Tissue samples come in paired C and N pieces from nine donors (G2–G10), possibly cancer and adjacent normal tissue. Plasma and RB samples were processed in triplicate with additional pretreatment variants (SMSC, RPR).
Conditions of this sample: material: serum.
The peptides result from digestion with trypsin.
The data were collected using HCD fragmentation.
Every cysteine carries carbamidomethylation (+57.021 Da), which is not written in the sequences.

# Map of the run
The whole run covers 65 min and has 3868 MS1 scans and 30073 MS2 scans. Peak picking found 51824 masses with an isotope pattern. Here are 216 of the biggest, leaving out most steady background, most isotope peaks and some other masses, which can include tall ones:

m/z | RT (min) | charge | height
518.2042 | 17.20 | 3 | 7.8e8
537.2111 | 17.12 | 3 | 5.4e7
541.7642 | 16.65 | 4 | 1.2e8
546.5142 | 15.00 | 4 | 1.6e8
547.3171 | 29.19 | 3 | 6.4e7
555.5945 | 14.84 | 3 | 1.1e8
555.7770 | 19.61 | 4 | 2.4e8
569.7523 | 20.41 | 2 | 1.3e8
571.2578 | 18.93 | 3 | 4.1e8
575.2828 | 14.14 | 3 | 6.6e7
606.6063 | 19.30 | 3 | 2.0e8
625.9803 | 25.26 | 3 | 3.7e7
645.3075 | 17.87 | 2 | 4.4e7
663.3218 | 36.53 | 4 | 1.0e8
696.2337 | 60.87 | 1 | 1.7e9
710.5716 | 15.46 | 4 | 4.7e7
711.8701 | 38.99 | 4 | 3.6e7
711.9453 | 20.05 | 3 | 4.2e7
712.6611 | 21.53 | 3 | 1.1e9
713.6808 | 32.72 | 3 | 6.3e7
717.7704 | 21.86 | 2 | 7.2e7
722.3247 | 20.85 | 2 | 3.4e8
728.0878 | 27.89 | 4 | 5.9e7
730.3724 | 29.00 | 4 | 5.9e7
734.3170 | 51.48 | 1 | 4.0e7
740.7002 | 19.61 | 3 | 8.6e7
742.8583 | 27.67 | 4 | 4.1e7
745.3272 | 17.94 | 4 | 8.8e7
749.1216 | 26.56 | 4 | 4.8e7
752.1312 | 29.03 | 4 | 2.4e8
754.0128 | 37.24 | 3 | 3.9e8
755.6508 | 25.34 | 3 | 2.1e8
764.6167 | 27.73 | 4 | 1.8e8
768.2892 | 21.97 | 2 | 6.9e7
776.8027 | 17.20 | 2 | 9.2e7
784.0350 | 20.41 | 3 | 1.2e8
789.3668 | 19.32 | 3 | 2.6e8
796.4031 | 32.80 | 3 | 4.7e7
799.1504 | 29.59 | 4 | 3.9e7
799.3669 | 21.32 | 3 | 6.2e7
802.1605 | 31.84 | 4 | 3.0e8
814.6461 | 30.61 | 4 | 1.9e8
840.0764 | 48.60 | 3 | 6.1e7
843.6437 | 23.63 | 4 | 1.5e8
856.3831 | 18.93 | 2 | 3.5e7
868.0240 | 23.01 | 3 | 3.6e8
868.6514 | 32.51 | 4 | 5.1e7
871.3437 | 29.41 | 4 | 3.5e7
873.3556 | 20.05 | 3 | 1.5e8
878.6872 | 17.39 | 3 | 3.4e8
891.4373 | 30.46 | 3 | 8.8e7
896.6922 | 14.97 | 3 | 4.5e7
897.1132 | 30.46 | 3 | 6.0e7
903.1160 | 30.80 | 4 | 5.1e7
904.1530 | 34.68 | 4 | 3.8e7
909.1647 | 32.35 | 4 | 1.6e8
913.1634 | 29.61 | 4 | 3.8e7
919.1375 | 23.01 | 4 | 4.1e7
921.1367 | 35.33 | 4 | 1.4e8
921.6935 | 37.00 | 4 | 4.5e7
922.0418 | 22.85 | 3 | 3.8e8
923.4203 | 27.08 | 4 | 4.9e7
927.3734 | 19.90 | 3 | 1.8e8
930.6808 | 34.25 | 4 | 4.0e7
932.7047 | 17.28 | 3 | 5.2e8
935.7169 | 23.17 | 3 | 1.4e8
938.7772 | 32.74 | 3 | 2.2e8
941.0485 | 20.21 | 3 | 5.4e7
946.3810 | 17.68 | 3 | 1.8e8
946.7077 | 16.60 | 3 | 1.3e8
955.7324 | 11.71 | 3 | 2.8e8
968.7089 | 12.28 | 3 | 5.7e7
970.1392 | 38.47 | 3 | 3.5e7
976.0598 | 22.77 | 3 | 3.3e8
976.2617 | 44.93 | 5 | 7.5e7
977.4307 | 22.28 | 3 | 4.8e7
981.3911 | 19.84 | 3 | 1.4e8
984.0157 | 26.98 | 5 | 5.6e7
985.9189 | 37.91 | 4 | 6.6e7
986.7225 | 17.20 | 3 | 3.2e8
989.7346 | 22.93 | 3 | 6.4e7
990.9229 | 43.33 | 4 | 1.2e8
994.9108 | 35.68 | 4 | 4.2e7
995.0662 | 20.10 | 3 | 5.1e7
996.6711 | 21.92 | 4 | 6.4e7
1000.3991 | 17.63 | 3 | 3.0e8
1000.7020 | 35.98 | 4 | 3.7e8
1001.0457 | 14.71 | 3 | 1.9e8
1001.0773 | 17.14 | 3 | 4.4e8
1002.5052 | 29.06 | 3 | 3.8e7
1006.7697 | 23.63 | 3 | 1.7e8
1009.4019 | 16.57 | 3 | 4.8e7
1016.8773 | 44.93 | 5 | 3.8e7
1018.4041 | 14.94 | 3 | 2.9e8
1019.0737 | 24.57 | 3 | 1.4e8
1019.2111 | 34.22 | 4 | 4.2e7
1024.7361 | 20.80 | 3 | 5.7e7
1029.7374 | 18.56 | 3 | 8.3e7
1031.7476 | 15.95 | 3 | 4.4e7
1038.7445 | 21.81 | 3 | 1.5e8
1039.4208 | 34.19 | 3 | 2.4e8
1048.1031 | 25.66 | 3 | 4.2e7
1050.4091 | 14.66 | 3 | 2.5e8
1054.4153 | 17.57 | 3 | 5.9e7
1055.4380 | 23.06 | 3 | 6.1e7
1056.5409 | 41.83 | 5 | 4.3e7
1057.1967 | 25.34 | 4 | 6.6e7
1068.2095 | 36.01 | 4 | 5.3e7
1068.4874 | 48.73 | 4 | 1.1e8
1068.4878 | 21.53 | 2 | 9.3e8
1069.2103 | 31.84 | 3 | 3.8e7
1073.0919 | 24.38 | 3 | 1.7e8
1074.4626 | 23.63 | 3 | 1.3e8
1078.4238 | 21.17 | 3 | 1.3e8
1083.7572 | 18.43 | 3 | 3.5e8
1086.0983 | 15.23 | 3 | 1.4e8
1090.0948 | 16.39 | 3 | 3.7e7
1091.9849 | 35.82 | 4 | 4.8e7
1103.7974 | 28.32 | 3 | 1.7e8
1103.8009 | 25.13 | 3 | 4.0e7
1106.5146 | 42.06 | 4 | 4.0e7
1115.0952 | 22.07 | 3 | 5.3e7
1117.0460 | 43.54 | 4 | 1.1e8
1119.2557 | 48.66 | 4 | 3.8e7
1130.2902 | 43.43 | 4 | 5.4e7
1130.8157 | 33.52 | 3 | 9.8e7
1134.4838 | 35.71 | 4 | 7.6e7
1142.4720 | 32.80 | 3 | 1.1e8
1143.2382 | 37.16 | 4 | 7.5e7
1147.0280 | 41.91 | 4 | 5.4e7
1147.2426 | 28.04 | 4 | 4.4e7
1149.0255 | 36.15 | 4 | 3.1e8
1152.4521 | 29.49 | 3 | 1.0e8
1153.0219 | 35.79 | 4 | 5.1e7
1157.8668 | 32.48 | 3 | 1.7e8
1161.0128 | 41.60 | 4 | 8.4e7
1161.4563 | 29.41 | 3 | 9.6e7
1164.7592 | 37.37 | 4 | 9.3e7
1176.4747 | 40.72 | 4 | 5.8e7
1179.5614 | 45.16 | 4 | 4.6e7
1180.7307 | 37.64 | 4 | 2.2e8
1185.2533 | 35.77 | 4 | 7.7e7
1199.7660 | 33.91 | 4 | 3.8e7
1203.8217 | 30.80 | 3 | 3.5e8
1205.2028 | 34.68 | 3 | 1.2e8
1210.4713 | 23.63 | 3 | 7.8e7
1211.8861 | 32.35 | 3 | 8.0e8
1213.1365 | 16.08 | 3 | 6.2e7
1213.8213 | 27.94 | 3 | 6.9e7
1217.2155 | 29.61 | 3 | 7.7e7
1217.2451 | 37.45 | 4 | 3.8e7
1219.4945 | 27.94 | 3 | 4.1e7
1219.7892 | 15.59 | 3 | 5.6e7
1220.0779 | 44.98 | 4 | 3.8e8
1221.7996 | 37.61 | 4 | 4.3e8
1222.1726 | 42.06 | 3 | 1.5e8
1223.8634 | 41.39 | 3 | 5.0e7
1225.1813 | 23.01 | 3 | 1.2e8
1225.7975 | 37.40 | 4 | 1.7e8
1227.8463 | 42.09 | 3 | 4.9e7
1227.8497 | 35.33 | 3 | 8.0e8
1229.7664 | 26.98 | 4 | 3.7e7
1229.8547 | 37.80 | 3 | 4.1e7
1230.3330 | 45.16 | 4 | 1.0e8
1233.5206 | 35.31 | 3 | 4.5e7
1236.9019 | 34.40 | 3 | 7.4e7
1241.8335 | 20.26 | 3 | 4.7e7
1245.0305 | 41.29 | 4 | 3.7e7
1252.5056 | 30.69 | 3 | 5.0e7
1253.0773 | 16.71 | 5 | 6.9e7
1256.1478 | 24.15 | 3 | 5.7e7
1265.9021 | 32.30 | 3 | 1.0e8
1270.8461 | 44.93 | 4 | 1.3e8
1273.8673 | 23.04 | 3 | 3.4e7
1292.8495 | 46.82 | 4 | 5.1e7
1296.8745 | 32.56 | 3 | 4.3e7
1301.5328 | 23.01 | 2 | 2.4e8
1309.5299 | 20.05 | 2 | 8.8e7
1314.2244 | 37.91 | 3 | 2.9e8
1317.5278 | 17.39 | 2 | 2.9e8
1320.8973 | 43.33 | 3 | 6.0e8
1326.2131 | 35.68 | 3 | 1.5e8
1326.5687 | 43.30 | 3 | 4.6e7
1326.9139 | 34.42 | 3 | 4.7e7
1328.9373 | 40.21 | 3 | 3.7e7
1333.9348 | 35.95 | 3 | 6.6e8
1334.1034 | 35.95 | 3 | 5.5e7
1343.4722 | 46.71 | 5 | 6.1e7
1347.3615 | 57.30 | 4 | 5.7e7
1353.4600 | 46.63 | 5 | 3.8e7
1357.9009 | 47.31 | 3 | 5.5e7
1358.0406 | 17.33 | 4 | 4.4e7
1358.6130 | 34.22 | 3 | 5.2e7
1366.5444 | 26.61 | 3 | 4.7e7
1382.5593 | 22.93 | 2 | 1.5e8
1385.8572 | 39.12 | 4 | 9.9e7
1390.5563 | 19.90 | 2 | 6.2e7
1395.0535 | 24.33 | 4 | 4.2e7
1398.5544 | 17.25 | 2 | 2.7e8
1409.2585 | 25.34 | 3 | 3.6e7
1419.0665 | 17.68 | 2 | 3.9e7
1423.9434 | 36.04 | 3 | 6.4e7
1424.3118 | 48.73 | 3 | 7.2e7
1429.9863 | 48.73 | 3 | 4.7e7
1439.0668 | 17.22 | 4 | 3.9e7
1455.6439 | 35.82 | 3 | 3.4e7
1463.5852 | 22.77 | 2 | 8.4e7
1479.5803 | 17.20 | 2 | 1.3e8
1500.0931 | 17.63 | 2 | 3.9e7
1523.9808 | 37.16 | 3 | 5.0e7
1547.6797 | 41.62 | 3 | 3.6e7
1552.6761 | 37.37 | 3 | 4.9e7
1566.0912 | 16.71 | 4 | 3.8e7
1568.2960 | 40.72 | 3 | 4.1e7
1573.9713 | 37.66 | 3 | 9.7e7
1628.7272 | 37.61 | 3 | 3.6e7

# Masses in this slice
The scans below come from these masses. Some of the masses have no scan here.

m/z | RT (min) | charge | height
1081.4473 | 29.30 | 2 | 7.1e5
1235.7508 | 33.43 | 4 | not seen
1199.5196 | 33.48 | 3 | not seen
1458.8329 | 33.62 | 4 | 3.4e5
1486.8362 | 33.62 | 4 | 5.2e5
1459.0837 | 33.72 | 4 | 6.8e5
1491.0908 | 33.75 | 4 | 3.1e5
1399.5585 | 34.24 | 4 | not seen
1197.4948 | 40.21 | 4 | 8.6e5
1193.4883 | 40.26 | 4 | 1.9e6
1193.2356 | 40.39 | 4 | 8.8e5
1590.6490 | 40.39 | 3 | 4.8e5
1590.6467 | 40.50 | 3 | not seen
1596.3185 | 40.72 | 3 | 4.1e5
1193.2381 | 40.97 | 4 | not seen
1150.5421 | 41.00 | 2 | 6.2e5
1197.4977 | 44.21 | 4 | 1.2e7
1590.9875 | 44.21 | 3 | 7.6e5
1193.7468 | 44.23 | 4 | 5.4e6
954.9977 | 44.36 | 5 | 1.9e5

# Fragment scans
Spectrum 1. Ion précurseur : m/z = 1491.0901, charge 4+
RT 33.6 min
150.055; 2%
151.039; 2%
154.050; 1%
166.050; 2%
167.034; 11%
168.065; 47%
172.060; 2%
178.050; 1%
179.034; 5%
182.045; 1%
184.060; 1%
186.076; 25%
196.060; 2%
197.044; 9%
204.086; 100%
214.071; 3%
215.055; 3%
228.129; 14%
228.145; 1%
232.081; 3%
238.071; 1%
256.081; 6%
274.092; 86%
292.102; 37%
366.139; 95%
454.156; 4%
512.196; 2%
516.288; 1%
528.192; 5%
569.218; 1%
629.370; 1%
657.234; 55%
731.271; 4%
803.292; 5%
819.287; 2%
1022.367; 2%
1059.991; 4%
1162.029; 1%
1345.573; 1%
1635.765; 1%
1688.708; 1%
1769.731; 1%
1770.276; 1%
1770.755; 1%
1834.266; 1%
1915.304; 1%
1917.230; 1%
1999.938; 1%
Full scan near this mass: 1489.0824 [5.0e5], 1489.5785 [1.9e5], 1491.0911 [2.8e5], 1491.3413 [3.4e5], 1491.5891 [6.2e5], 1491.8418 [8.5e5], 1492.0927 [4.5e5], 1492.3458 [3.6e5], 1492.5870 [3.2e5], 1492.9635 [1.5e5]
Call: none found

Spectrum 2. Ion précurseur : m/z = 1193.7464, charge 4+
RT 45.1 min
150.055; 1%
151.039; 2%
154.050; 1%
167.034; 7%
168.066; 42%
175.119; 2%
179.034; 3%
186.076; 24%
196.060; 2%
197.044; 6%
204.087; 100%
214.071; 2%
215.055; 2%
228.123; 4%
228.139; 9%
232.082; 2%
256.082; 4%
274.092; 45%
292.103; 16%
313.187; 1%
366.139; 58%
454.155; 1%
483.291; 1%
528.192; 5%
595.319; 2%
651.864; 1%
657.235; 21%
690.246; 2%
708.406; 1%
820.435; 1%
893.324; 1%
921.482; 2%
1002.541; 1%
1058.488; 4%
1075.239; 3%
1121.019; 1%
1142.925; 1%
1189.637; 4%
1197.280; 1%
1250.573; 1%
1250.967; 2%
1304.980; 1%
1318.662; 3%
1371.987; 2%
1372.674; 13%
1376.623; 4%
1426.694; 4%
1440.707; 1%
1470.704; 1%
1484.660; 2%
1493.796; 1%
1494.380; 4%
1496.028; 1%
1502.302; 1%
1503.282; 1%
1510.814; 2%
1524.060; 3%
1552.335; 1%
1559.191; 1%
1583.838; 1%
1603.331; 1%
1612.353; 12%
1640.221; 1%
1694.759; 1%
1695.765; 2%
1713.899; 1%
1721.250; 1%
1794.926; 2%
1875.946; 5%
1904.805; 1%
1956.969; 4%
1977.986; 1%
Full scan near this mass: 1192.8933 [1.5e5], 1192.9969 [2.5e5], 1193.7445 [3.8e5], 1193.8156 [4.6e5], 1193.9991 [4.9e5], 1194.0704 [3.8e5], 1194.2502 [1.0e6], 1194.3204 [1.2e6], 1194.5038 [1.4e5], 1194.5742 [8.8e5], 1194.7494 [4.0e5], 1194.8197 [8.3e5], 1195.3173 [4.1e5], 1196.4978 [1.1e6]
Call: no peptide assigned

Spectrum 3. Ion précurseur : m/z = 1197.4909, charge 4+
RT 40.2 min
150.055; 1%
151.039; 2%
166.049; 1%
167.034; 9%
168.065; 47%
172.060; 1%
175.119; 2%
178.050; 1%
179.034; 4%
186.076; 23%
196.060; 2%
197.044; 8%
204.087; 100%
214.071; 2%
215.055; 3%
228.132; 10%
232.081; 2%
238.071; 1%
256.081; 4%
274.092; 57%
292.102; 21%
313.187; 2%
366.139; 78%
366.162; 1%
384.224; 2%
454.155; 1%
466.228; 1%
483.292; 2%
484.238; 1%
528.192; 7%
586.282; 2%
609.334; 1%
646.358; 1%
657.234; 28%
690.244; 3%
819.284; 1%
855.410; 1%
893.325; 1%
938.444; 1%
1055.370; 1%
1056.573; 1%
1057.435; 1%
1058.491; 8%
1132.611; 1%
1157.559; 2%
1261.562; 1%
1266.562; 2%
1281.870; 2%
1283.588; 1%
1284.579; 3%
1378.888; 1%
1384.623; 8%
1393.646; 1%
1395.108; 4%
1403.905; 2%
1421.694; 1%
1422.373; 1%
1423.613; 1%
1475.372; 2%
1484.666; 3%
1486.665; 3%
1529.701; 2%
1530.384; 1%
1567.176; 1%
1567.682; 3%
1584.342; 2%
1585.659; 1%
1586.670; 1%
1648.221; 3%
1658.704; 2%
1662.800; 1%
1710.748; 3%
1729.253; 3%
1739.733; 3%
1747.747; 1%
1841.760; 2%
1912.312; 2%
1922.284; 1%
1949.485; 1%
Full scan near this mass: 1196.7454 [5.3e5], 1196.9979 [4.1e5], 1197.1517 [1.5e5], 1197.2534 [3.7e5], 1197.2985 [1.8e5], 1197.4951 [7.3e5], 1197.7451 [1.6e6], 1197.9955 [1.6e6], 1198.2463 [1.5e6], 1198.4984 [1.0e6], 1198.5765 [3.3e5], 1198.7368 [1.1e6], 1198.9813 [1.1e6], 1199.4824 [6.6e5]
Call: ALQAVYSM[Oxidation]MSWPDDVPPEGWNR carrying about 2222 Da of N-glycan of unsettled composition
How sure: 0.90
Peaks accounted for: 204.087 -> ox HexNAc | 366.139 -> ox HexHexNAc | 274.092 -> ox NeuAc-H2O | 168.065 -> ox HexNAc-2H2O | 657.234 -> ox HexHexNAcNeuAc | 186.076 -> ox HexNAc-H2O | 292.102 -> ox NeuAc | 1384.623 -> Y1++ | 528.192 -> ox Hex2HexNAc | 1710.748 -> b15 | 1284.579 -> b11 | 1729.253 -> Y5++ | 1567.682 -> Y3++ 13C | 1648.221 -> Y4++ | 384.224 -> b4 | 1266.562 -> b11-H2O | 483.292 -> b5 | 175.119 -> y1 | 313.187 -> b3 | 855.410 -> y7 | 1567.176 -> Y3++ | 646.358 -> b6

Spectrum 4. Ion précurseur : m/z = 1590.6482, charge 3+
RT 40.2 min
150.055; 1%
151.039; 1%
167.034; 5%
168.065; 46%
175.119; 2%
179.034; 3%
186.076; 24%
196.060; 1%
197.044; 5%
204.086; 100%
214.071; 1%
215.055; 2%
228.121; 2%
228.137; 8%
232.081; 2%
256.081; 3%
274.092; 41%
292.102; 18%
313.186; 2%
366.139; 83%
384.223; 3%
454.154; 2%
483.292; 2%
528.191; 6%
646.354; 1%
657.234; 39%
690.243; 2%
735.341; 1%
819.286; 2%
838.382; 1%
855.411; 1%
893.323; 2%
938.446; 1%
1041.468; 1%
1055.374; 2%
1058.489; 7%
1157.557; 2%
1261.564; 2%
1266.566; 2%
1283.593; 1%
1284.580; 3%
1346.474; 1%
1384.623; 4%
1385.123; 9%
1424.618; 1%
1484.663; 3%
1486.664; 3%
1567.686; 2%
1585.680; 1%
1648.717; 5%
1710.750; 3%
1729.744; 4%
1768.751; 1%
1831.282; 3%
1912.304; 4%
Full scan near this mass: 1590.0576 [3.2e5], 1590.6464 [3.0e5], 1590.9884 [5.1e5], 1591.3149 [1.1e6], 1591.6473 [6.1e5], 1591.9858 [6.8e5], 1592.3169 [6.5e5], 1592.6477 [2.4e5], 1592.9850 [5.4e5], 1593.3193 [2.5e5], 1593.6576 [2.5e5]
Call: not identified

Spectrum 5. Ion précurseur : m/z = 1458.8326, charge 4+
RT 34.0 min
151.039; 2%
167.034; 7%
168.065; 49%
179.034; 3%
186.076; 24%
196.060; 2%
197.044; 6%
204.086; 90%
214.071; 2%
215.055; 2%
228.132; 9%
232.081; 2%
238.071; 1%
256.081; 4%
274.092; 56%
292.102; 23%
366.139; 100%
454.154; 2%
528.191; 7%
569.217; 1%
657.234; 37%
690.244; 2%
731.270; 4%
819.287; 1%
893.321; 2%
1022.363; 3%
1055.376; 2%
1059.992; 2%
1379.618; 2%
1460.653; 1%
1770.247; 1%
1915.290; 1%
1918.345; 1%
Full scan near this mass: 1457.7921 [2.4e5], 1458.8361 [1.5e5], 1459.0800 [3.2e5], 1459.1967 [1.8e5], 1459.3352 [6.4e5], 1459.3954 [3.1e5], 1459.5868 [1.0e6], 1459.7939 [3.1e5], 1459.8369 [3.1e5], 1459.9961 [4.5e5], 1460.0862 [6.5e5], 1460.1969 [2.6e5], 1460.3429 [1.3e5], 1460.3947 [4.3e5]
Call: not identified

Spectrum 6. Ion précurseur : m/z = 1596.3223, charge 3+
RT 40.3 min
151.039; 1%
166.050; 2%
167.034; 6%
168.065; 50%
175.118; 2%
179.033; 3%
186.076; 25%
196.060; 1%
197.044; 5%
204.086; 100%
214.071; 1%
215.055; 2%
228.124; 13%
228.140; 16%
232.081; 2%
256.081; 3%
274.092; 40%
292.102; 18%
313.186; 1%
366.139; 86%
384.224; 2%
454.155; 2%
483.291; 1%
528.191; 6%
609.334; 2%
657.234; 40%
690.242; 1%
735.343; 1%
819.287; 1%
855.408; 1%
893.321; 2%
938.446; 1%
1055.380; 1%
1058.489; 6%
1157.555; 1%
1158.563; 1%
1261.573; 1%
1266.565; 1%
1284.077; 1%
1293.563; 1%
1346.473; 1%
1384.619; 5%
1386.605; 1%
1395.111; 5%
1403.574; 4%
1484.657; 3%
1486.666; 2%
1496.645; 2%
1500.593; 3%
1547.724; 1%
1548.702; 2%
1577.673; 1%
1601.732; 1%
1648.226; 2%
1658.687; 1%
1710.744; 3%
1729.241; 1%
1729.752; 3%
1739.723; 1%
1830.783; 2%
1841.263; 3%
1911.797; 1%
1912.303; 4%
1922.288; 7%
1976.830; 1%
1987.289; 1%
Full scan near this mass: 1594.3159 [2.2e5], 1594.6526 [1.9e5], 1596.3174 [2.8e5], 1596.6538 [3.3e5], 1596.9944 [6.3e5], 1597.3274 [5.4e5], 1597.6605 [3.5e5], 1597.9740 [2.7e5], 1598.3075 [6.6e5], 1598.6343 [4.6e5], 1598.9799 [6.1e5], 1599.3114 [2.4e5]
Call: ALQAVYSM[Oxidation]MSWPDDVPPEGWNR, glycosylated (about 2222 Da of glycan, composition uncertain)
How sure: 0.90
Peaks accounted for: 204.086 -> ox HexNAc | 366.139 -> ox HexHexNAc | 168.065 -> ox HexNAc-2H2O | 274.092 -> ox NeuAc-H2O | 657.234 -> ox HexHexNAcNeuAc | 186.076 -> ox HexNAc-H2O | 292.102 -> ox NeuAc | 528.191 -> ox Hex2HexNAc | 1384.619 -> Y1++ | 1729.752 -> Y5++ 13C | 1710.744 -> b15 | 1496.645 -> b13 | 175.118 -> y1 | 384.224 -> b4 | 483.291 -> b5 | 1266.565 -> b11-H2O | 313.186 -> b3 | 1729.241 -> Y5++ | 855.408 -> y7

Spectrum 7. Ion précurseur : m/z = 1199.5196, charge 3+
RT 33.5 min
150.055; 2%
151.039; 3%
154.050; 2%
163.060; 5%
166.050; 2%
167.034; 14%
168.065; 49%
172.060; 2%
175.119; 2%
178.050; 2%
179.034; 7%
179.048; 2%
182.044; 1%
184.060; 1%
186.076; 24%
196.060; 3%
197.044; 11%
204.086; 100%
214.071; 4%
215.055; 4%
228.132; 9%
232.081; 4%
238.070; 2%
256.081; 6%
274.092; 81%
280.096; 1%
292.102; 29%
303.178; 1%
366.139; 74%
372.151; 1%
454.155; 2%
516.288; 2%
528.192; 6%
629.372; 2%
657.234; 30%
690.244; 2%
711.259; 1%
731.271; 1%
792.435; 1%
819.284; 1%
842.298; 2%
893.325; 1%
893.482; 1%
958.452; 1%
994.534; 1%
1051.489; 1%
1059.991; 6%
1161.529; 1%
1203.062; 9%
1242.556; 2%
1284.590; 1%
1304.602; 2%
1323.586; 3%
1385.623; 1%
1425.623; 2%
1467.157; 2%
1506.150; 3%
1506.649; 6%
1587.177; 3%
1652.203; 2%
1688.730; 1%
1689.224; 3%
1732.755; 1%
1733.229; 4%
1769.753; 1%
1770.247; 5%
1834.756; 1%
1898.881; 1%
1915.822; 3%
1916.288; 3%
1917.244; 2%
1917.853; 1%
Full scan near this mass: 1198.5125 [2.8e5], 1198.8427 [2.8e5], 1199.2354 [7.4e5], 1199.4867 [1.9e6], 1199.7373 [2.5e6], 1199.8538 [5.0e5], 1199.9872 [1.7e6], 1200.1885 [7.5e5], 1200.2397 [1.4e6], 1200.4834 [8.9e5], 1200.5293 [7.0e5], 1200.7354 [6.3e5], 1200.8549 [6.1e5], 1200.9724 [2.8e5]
Call: QDQCIYNTTYLNVQR, glycosylated (about 1679 Da of glycan, composition uncertain), taking the precursor as the M+2 isotope peak
How sure: 0.90
Peaks accounted for: 204.086 -> ox HexNAc | 274.092 -> ox NeuAc-H2O | 366.139 -> ox HexHexNAc | 168.065 -> ox HexNAc-2H2O | 657.234 -> ox HexHexNAcNeuAc | 292.102 -> ox NeuAc | 186.076 -> ox HexNAc-H2O | 228.132 -> int LN | 528.192 -> ox Hex2HexNAc | 1059.991 -> Y1++ | 1323.586 -> Y4++ | 516.288 -> y4 | 175.119 -> y1 | 1242.556 -> Y3++ | 629.372 -> y5 | 893.482 -> y7 | 303.178 -> y2 | 372.151 -> b3 | 1161.529 -> Y2++ | 994.534 -> y8 | 958.452 -> Y0++ | 792.435 -> y6

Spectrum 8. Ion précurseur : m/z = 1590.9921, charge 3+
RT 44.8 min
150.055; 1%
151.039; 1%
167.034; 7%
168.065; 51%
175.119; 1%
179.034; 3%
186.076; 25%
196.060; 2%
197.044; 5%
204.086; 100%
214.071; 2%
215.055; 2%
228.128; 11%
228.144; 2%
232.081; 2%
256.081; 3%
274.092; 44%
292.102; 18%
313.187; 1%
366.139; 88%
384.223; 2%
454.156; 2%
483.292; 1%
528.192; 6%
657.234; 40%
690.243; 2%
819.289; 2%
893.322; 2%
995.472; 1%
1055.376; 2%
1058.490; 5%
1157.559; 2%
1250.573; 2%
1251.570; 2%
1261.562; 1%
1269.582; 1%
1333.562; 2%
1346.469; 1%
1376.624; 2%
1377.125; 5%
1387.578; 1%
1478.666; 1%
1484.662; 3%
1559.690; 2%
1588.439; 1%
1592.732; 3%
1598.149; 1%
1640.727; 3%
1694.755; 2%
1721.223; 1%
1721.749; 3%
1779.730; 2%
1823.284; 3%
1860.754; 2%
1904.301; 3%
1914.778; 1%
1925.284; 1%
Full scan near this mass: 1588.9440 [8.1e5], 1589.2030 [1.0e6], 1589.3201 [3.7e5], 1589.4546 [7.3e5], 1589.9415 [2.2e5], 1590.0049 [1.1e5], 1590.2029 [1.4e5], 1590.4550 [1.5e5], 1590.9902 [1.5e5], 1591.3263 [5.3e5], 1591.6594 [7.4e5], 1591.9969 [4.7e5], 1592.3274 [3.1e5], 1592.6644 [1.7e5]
Call: no reliable match

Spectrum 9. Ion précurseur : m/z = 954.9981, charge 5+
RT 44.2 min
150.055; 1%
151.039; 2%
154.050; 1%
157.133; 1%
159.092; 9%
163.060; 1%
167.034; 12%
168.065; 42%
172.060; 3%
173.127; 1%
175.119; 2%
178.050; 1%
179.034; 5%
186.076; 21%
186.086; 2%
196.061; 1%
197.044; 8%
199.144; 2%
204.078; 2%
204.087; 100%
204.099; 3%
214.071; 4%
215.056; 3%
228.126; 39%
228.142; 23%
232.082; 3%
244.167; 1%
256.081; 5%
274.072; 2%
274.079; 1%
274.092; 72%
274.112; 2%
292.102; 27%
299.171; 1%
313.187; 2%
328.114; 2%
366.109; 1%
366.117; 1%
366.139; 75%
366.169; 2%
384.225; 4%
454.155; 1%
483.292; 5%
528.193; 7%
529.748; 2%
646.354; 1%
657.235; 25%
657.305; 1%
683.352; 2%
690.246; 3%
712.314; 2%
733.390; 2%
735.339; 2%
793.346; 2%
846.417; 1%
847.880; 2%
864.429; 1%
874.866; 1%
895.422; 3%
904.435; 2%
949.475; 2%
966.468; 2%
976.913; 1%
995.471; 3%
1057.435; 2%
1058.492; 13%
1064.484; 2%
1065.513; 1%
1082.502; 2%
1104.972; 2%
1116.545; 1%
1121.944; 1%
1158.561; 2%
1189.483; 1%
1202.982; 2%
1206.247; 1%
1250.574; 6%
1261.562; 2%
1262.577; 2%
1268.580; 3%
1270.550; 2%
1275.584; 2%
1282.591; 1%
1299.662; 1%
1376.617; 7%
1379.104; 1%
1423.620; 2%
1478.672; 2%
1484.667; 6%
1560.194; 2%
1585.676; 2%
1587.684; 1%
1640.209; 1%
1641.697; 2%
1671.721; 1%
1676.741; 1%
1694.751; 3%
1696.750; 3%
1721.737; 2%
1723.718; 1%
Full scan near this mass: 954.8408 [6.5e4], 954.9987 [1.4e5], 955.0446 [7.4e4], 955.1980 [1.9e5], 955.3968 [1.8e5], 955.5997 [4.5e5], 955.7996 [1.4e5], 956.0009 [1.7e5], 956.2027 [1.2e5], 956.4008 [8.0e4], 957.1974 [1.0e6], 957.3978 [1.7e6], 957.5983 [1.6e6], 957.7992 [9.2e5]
Call: ALQAVYSMMSWPDDVPPEGWNR with an N-glycan of about 2222 Da, composition not settled
How sure: 0.90
Peaks accounted for: 204.087 -> ox HexNAc | 366.139 -> ox HexHexNAc | 274.092 -> ox NeuAc-H2O | 168.065 -> ox HexNAc-2H2O | 292.102 -> ox NeuAc | 657.235 -> ox HexHexNAcNeuAc | 186.076 -> ox HexNAc-H2O | 159.092 -> imm. W | 1376.617 -> Y1++ | 528.193 -> ox Hex2HexNAc | 1250.574 -> b11-H2O | 483.292 -> b5 | 384.225 -> b4 | 995.471 -> b9 | 1694.751 -> b15 | 1268.580 -> b11 | 1082.502 -> b10 | 175.119 -> y1 | 313.187 -> b3 | 328.114 -> int PDD | 1064.484 -> b10-H2O | 733.390 -> b7 | 1676.741 -> b15-H2O | 299.171 -> int QAV | 646.354 -> b6 | 157.133 -> a2 | 864.429 -> b8 | 1640.209 -> Y4++ | 846.417 -> b8-H2O

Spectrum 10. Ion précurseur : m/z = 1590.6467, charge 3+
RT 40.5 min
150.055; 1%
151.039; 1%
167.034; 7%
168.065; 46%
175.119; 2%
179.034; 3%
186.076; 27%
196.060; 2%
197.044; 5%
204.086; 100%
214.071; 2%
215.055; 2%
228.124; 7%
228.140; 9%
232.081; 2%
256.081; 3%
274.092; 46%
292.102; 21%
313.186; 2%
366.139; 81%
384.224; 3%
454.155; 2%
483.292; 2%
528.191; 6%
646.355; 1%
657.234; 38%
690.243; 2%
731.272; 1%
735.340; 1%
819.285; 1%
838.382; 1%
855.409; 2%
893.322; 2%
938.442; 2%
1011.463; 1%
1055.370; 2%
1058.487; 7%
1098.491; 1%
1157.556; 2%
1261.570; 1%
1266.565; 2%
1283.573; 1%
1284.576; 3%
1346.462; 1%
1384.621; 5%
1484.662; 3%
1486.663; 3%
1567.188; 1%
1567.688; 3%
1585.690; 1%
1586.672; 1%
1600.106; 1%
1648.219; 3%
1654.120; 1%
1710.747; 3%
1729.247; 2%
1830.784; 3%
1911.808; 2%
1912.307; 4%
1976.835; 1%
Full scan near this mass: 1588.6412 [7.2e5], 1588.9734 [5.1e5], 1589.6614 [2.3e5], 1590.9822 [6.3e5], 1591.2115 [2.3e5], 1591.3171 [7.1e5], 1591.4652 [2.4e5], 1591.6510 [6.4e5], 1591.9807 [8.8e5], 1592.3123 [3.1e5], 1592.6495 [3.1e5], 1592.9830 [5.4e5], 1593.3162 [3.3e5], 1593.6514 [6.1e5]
Call: ALQAVYSM[Oxidation]MSWPDDVPPEGWN[Glycan:HexNAc4Hex5NeuAc2]R
How sure: 0.90
Peaks accounted for: 204.086 -> ox HexNAc | 366.139 -> ox HexHexNAc | 274.092 -> ox NeuAc-H2O | 168.065 -> ox HexNAc-2H2O | 657.234 -> ox HexHexNAcNeuAc | 186.076 -> ox HexNAc-H2O | 292.102 -> ox NeuAc | 528.191 -> ox Hex2HexNAc | 1384.621 -> Y1++ | 1710.747 -> b15 | 1648.219 -> Y4++ | 1284.576 -> b11 | 384.224 -> b4 | 1567.688 -> Y3++ 13C | 1266.565 -> b11-H2O | 313.186 -> b3 | 855.409 -> y7 | 1729.247 -> Y5++ | 483.292 -> b5 | 175.119 -> y1 | 838.382 -> y7-NH3 | 1567.188 -> Y3++ | 646.355 -> b6 | 1098.491 -> b10 | 1011.463 -> b9

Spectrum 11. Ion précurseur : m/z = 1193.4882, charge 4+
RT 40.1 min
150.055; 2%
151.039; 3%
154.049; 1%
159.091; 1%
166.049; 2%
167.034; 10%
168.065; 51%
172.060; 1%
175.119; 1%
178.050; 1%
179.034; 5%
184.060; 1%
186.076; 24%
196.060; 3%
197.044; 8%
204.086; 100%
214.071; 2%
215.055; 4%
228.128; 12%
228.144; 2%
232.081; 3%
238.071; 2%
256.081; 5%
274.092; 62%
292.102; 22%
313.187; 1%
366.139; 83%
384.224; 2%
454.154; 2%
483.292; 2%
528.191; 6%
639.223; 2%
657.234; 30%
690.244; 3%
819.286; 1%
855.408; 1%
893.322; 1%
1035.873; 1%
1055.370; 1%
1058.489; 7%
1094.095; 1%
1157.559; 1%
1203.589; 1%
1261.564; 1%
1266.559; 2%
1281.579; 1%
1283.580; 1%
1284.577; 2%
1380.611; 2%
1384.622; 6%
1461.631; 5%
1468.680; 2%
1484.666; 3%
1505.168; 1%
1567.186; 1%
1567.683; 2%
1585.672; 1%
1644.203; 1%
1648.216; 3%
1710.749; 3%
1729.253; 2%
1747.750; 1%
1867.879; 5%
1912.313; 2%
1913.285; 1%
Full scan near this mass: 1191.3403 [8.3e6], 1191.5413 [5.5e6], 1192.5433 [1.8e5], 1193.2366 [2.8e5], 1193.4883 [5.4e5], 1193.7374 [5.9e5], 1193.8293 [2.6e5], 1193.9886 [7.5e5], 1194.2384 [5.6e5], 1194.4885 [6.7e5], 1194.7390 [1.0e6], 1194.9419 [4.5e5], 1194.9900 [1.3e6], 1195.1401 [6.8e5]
Call: ALQAVYSM[Oxidation]MSWPDDVPPEGWN[Glycan:HexNAc4Hex5NeuAc2]R with an M+1 precursor
How sure: 0.90
Peaks accounted for: 204.086 -> ox HexNAc | 366.139 -> ox HexHexNAc | 274.092 -> ox NeuAc-H2O | 168.065 -> ox HexNAc-2H2O | 657.234 -> ox HexHexNAcNeuAc | 186.076 -> ox HexNAc-H2O | 292.102 -> ox NeuAc | 528.191 -> ox Hex2HexNAc | 1384.622 -> Y1++ | 1648.216 -> Y4++ | 1710.749 -> b15 | 1284.577 -> b11 | 1567.683 -> Y3++ 13C | 1266.559 -> b11-H2O | 384.224 -> b4 | 483.292 -> b5 | 175.119 -> y1 | 855.408 -> y7 | 159.091 -> imm. W | 313.187 -> b3 | 1567.186 -> Y3++ | 1281.579 -> y11

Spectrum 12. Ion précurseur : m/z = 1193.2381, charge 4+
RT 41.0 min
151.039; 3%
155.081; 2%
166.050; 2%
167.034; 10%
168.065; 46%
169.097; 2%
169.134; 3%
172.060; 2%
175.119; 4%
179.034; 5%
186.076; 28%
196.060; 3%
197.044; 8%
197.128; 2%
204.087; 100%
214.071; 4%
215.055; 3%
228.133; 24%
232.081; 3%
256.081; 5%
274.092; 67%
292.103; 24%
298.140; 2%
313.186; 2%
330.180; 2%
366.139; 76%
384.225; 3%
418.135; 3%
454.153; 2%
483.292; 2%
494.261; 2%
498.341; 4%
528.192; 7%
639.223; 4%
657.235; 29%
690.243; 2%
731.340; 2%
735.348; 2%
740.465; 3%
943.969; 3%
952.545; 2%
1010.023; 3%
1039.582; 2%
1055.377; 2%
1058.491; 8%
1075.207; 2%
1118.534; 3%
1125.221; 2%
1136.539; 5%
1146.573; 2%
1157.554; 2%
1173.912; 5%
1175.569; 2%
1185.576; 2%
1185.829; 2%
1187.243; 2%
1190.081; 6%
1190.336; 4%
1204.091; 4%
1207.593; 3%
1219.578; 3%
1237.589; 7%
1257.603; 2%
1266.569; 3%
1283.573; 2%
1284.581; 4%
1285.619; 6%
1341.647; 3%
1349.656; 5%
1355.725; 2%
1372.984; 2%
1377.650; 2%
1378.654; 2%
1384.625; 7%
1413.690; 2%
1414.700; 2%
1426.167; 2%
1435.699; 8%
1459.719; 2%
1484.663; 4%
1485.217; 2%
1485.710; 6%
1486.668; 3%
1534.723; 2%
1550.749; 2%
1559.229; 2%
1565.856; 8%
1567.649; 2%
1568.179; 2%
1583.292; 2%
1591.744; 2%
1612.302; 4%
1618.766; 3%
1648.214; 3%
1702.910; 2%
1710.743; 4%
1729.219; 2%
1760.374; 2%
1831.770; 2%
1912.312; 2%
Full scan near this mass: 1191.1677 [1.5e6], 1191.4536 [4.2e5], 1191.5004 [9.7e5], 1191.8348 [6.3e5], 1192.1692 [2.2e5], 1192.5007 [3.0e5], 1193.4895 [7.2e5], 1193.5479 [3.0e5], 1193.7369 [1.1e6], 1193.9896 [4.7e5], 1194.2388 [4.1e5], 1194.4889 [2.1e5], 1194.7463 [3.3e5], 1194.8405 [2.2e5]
Call: ALQAVYSM[Oxidation]MSWPDDVPPEGWN[Glycan:HexNAc4Hex5NeuAc2]R
How sure: 0.90
Peaks accounted for: 204.087 -> ox HexNAc | 366.139 -> ox HexHexNAc | 274.092 -> ox NeuAc-H2O | 168.065 -> ox HexNAc-2H2O | 657.235 -> ox HexHexNAcNeuAc | 186.076 -> ox HexNAc-H2O | 292.103 -> ox NeuAc | 1384.625 -> Y1++ | 528.192 -> ox Hex2HexNAc | 1284.581 -> b11 | 175.119 -> y1 | 1710.743 -> b15 | 1648.214 -> Y4++ | 384.225 -> b4 | 169.134 -> int VP-CO | 1266.569 -> b11-H2O | 313.186 -> b3 | 197.128 -> int VP | 483.292 -> b5

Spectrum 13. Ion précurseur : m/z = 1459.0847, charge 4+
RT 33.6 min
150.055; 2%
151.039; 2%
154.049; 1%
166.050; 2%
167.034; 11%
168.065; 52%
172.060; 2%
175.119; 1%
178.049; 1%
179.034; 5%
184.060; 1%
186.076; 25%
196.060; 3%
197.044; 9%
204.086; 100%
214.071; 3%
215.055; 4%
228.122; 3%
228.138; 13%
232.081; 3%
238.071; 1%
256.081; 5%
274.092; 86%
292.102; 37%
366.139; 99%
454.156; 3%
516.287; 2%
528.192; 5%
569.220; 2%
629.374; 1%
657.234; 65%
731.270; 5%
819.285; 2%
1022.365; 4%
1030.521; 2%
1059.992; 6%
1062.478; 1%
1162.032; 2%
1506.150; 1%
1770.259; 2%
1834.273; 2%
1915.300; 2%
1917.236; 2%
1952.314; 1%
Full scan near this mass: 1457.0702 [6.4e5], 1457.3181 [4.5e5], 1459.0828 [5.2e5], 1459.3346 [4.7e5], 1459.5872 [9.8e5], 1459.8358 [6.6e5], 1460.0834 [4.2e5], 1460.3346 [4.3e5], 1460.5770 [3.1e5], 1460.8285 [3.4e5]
Call: no peptide assigned

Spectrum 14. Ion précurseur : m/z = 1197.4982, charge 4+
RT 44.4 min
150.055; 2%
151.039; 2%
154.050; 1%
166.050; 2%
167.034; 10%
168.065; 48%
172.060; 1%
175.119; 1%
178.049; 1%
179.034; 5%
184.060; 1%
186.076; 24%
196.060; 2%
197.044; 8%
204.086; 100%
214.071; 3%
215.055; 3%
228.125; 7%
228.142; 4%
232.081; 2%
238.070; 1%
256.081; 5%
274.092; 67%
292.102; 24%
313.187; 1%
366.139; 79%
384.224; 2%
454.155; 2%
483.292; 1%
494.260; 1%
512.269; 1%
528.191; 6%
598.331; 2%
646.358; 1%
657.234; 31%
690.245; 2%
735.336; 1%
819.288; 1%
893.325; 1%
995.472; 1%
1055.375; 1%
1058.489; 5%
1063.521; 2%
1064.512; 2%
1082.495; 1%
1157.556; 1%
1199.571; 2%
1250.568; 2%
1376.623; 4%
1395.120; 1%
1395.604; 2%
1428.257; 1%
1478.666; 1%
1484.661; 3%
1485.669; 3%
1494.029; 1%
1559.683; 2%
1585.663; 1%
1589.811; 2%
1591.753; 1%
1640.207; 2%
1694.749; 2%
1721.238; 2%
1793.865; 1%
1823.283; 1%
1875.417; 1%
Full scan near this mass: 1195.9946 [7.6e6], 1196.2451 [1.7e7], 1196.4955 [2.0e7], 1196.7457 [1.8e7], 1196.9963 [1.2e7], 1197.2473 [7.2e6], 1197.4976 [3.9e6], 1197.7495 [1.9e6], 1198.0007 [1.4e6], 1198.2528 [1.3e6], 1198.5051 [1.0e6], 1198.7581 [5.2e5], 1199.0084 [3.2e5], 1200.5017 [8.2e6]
Call: ALQAVYSMMSWPDDVPPEGWN[Glycan:HexNAc4Hex7NeuAc1]R
How sure: 0.90
Peaks accounted for: 204.086 -> ox HexNAc | 366.139 -> ox HexHexNAc | 274.092 -> ox NeuAc-H2O | 168.065 -> ox HexNAc-2H2O | 657.234 -> ox HexHexNAcNeuAc | 292.102 -> ox NeuAc | 186.076 -> ox HexNAc-H2O | 528.191 -> ox Hex2HexNAc | 1376.623 -> Y1++ | 1694.749 -> b15 | 1250.568 -> b11-H2O | 384.224 -> b4 | 1721.238 -> Y5++ | 1640.207 -> Y4++ | 483.292 -> b5 | 313.187 -> b3 | 175.119 -> y1 | 1082.495 -> b10 | 646.358 -> b6 | 995.472 -> b9

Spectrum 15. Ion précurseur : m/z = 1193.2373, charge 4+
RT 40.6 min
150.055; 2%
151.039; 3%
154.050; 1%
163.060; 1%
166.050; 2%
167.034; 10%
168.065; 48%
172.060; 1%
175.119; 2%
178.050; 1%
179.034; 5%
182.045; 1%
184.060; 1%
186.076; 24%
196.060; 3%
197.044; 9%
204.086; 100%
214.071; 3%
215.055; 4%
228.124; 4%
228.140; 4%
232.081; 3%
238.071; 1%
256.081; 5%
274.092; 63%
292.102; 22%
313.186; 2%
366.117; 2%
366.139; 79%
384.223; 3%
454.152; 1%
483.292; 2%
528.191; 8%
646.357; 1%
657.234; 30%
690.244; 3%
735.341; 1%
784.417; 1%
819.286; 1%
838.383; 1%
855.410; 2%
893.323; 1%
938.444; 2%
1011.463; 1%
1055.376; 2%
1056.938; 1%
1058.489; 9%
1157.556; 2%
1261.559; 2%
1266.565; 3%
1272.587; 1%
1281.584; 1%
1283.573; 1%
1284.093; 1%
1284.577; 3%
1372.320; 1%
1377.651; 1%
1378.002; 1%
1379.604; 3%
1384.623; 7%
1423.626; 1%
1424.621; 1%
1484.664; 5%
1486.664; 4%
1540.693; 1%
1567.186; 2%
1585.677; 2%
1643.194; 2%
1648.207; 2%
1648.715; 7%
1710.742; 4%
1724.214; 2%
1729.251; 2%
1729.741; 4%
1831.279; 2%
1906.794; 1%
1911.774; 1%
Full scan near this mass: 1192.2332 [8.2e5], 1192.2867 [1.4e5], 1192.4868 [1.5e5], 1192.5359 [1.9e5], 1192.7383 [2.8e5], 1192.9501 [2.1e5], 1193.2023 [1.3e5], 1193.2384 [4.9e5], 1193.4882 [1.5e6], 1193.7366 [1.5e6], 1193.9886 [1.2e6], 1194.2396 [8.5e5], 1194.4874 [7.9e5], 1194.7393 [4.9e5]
Call: ALQAVYSMM[Oxidation]SWPDDVPPEGWN[Glycan:HexNAc4Hex5NeuAc2]R
How sure: 0.90
Peaks accounted for: 204.086 -> ox HexNAc | 366.139 -> ox HexHexNAc | 274.092 -> ox NeuAc-H2O | 168.065 -> ox HexNAc-2H2O | 657.234 -> ox HexHexNAcNeuAc | 186.076 -> ox HexNAc-H2O | 292.102 -> ox NeuAc | 528.191 -> ox Hex2HexNAc | 1384.623 -> Y1++ | 1648.715 -> Y4++ 13C | 1729.741 -> Y5++ 13C | 1710.742 -> b15 | 1284.577 -> b11 | 384.223 -> b4 | 1266.565 -> b11-H2O | 1648.207 -> Y4++ | 483.292 -> b5 | 175.119 -> y1 | 855.410 -> y7 | 366.117 -> int SMM[Oxidation] | 1729.251 -> Y5++ | 313.186 -> b3 | 1567.186 -> Y3++ | 646.357 -> b6 | 1011.463 -> b9 | 838.383 -> y7-NH3 | 1281.584 -> y11

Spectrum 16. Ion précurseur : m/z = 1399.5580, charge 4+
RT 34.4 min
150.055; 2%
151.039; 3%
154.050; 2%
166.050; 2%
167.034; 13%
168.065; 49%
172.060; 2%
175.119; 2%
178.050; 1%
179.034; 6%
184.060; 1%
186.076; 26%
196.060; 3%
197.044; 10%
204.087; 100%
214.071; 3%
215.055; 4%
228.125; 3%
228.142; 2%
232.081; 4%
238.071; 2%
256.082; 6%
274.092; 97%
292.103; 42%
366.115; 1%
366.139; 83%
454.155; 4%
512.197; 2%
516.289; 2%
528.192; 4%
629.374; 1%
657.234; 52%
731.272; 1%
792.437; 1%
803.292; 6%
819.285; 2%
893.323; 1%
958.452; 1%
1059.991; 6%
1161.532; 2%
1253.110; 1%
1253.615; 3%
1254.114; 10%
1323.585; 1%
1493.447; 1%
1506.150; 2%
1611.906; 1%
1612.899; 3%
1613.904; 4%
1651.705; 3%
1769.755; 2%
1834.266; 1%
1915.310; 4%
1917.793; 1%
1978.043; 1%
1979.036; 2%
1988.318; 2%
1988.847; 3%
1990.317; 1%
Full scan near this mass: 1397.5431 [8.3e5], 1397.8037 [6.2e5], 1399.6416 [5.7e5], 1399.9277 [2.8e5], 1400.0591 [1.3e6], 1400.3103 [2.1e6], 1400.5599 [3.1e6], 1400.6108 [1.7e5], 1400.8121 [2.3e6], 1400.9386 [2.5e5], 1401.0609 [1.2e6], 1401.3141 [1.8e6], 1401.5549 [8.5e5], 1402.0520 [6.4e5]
Call: QDQCIYNTTYLNVQR plus an N-glycan near 3679 Da; its composition is open
How sure: 0.90
Peaks accounted for: 204.087 -> ox HexNAc | 274.092 -> ox NeuAc-H2O | 366.139 -> ox HexHexNAc | 657.234 -> ox HexHexNAcNeuAc | 168.065 -> ox HexNAc-2H2O | 292.103 -> ox NeuAc | 186.076 -> ox HexNAc-H2O | 1059.991 -> Y1++ | 528.192 -> ox Hex2HexNAc | 1253.615 -> y10-H2O | 175.119 -> y1 | 516.289 -> y4 | 1161.532 -> Y2++ | 629.374 -> y5 | 958.452 -> Y0++ | 792.437 -> y6 | 1323.585 -> Y4++

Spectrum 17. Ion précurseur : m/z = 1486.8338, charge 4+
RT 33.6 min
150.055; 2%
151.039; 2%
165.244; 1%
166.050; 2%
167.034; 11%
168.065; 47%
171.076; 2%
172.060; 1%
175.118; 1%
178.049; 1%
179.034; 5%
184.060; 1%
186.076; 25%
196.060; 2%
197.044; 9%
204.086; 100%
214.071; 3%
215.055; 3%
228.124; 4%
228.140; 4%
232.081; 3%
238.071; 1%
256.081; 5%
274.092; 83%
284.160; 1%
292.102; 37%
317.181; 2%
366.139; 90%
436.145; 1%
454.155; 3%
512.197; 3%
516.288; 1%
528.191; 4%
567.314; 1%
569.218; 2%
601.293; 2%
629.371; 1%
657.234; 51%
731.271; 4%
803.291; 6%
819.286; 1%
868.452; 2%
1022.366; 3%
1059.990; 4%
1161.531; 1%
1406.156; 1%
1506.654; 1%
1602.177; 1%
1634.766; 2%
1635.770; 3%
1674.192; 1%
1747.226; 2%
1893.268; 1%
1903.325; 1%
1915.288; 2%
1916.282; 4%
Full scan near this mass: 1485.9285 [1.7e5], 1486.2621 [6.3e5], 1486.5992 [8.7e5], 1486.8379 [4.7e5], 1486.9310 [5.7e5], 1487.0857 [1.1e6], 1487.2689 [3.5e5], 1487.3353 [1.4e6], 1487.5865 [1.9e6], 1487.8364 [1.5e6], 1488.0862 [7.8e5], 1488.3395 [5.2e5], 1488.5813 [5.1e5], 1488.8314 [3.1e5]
Call: QDQCIYNTTYLNVQR with an N-glycan of about 4028 Da, composition not settled
How sure: 0.90
Peaks accounted for: 204.086 -> ox HexNAc | 366.139 -> ox HexHexNAc | 274.092 -> ox NeuAc-H2O | 657.234 -> ox HexHexNAcNeuAc | 168.065 -> ox HexNAc-2H2O | 292.102 -> ox NeuAc | 186.076 -> ox HexNAc-H2O | 528.191 -> ox Hex2HexNAc | 1059.990 -> Y1++ | 512.197 -> ox HexHexNAcFuc | 516.288 -> y4 | 175.118 -> y1 | 629.371 -> y5 | 1161.531 -> Y2++

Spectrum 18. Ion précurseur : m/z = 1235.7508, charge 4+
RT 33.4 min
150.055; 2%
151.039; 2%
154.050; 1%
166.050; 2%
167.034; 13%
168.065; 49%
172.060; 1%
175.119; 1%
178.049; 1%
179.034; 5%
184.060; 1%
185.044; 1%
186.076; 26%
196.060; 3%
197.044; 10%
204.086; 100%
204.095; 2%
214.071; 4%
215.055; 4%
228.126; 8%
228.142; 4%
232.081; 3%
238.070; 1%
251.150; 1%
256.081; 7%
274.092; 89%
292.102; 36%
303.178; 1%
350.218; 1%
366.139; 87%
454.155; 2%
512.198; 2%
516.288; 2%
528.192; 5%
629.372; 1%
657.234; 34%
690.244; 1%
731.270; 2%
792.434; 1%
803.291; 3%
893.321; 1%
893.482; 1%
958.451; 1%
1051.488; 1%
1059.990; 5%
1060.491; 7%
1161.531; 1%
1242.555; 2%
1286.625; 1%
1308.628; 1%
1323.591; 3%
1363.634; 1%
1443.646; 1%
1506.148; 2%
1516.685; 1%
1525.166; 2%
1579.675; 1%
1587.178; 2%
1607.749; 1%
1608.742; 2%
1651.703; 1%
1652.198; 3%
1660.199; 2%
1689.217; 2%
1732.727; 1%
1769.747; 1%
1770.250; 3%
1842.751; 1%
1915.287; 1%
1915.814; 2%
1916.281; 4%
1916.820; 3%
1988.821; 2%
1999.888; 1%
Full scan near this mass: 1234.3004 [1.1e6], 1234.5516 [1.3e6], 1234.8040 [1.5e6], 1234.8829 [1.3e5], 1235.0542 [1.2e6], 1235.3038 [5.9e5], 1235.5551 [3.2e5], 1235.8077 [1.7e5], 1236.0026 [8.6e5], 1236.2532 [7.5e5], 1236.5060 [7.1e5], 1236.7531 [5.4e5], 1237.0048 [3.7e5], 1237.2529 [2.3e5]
Call: QDQCIYNTTYLNVQR plus an N-glycan near 3024 Da; its composition is open
How sure: 0.90
Peaks accounted for: 204.086 -> ox HexNAc | 274.092 -> ox NeuAc-H2O | 366.139 -> ox HexHexNAc | 168.065 -> ox HexNAc-2H2O | 292.102 -> ox NeuAc | 657.234 -> ox HexHexNAcNeuAc | 186.076 -> ox HexNAc-H2O | 1060.491 -> Y1++ 13C | 1059.990 -> Y1++ | 528.192 -> ox Hex2HexNAc | 1323.591 -> Y4++ | 516.288 -> y4 | 1242.555 -> Y3++ | 512.198 -> ox HexHexNAcFuc | 629.372 -> y5 | 893.482 -> y7 | 175.119 -> y1 | 792.434 -> y6 | 958.451 -> Y0++ | 1161.531 -> Y2++ | 303.178 -> y2

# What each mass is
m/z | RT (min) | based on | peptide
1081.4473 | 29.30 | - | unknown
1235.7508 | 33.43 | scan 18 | QDQCIYNTTYLNVQR carrying about 3024 Da of N-glycan of unsettled composition
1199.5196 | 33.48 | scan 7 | QDQCIYNTTYLNVQR, glycosylated (about 1679 Da of glycan, composition uncertain), taking the precursor as the M+2 isotope peak
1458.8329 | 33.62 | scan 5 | unknown
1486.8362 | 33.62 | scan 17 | QDQCIYNTTYLNVQR with an N-glycan of about 4028 Da, composition not settled
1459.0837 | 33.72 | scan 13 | unknown
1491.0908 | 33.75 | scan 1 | unknown
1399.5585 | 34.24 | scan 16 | QDQCIYNTTYLNVQR carrying about 3679 Da of N-glycan of unsettled composition
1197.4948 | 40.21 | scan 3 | ALQAVYSM[Oxidation]MSWPDDVPPEGWNR carrying about 2222 Da of N-glycan of unsettled composition
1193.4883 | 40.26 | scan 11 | ALQAVYSM[Oxidation]MSWPDDVPPEGWN[Glycan:HexNAc4Hex5NeuAc2]R with an M+1 precursor
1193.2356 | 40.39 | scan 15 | ALQAVYSMM[Oxidation]SWPDDVPPEGWN[Glycan:HexNAc4Hex5NeuAc2]R
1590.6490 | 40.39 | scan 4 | unknown
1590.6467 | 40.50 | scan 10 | ALQAVYSM[Oxidation]MSWPDDVPPEGWN[Glycan:HexNAc4Hex5NeuAc2]R
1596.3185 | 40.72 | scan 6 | ALQAVYSM[Oxidation]MSWPDDVPPEGWNR with an N-glycan of about 2222 Da, composition not settled
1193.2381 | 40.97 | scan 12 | ALQAVYSM[Oxidation]MSWPDDVPPEGWN[Glycan:HexNAc4Hex5NeuAc2]R
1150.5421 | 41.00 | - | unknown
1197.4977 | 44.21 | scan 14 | ALQAVYSMMSWPDDVPPEGWN[Glycan:HexNAc4Hex7NeuAc1]R
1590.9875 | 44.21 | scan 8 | unknown
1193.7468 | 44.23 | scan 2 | unknown
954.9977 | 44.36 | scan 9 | ALQAVYSMMSWPDDVPPEGWNR plus an N-glycan near 2222 Da; its composition is open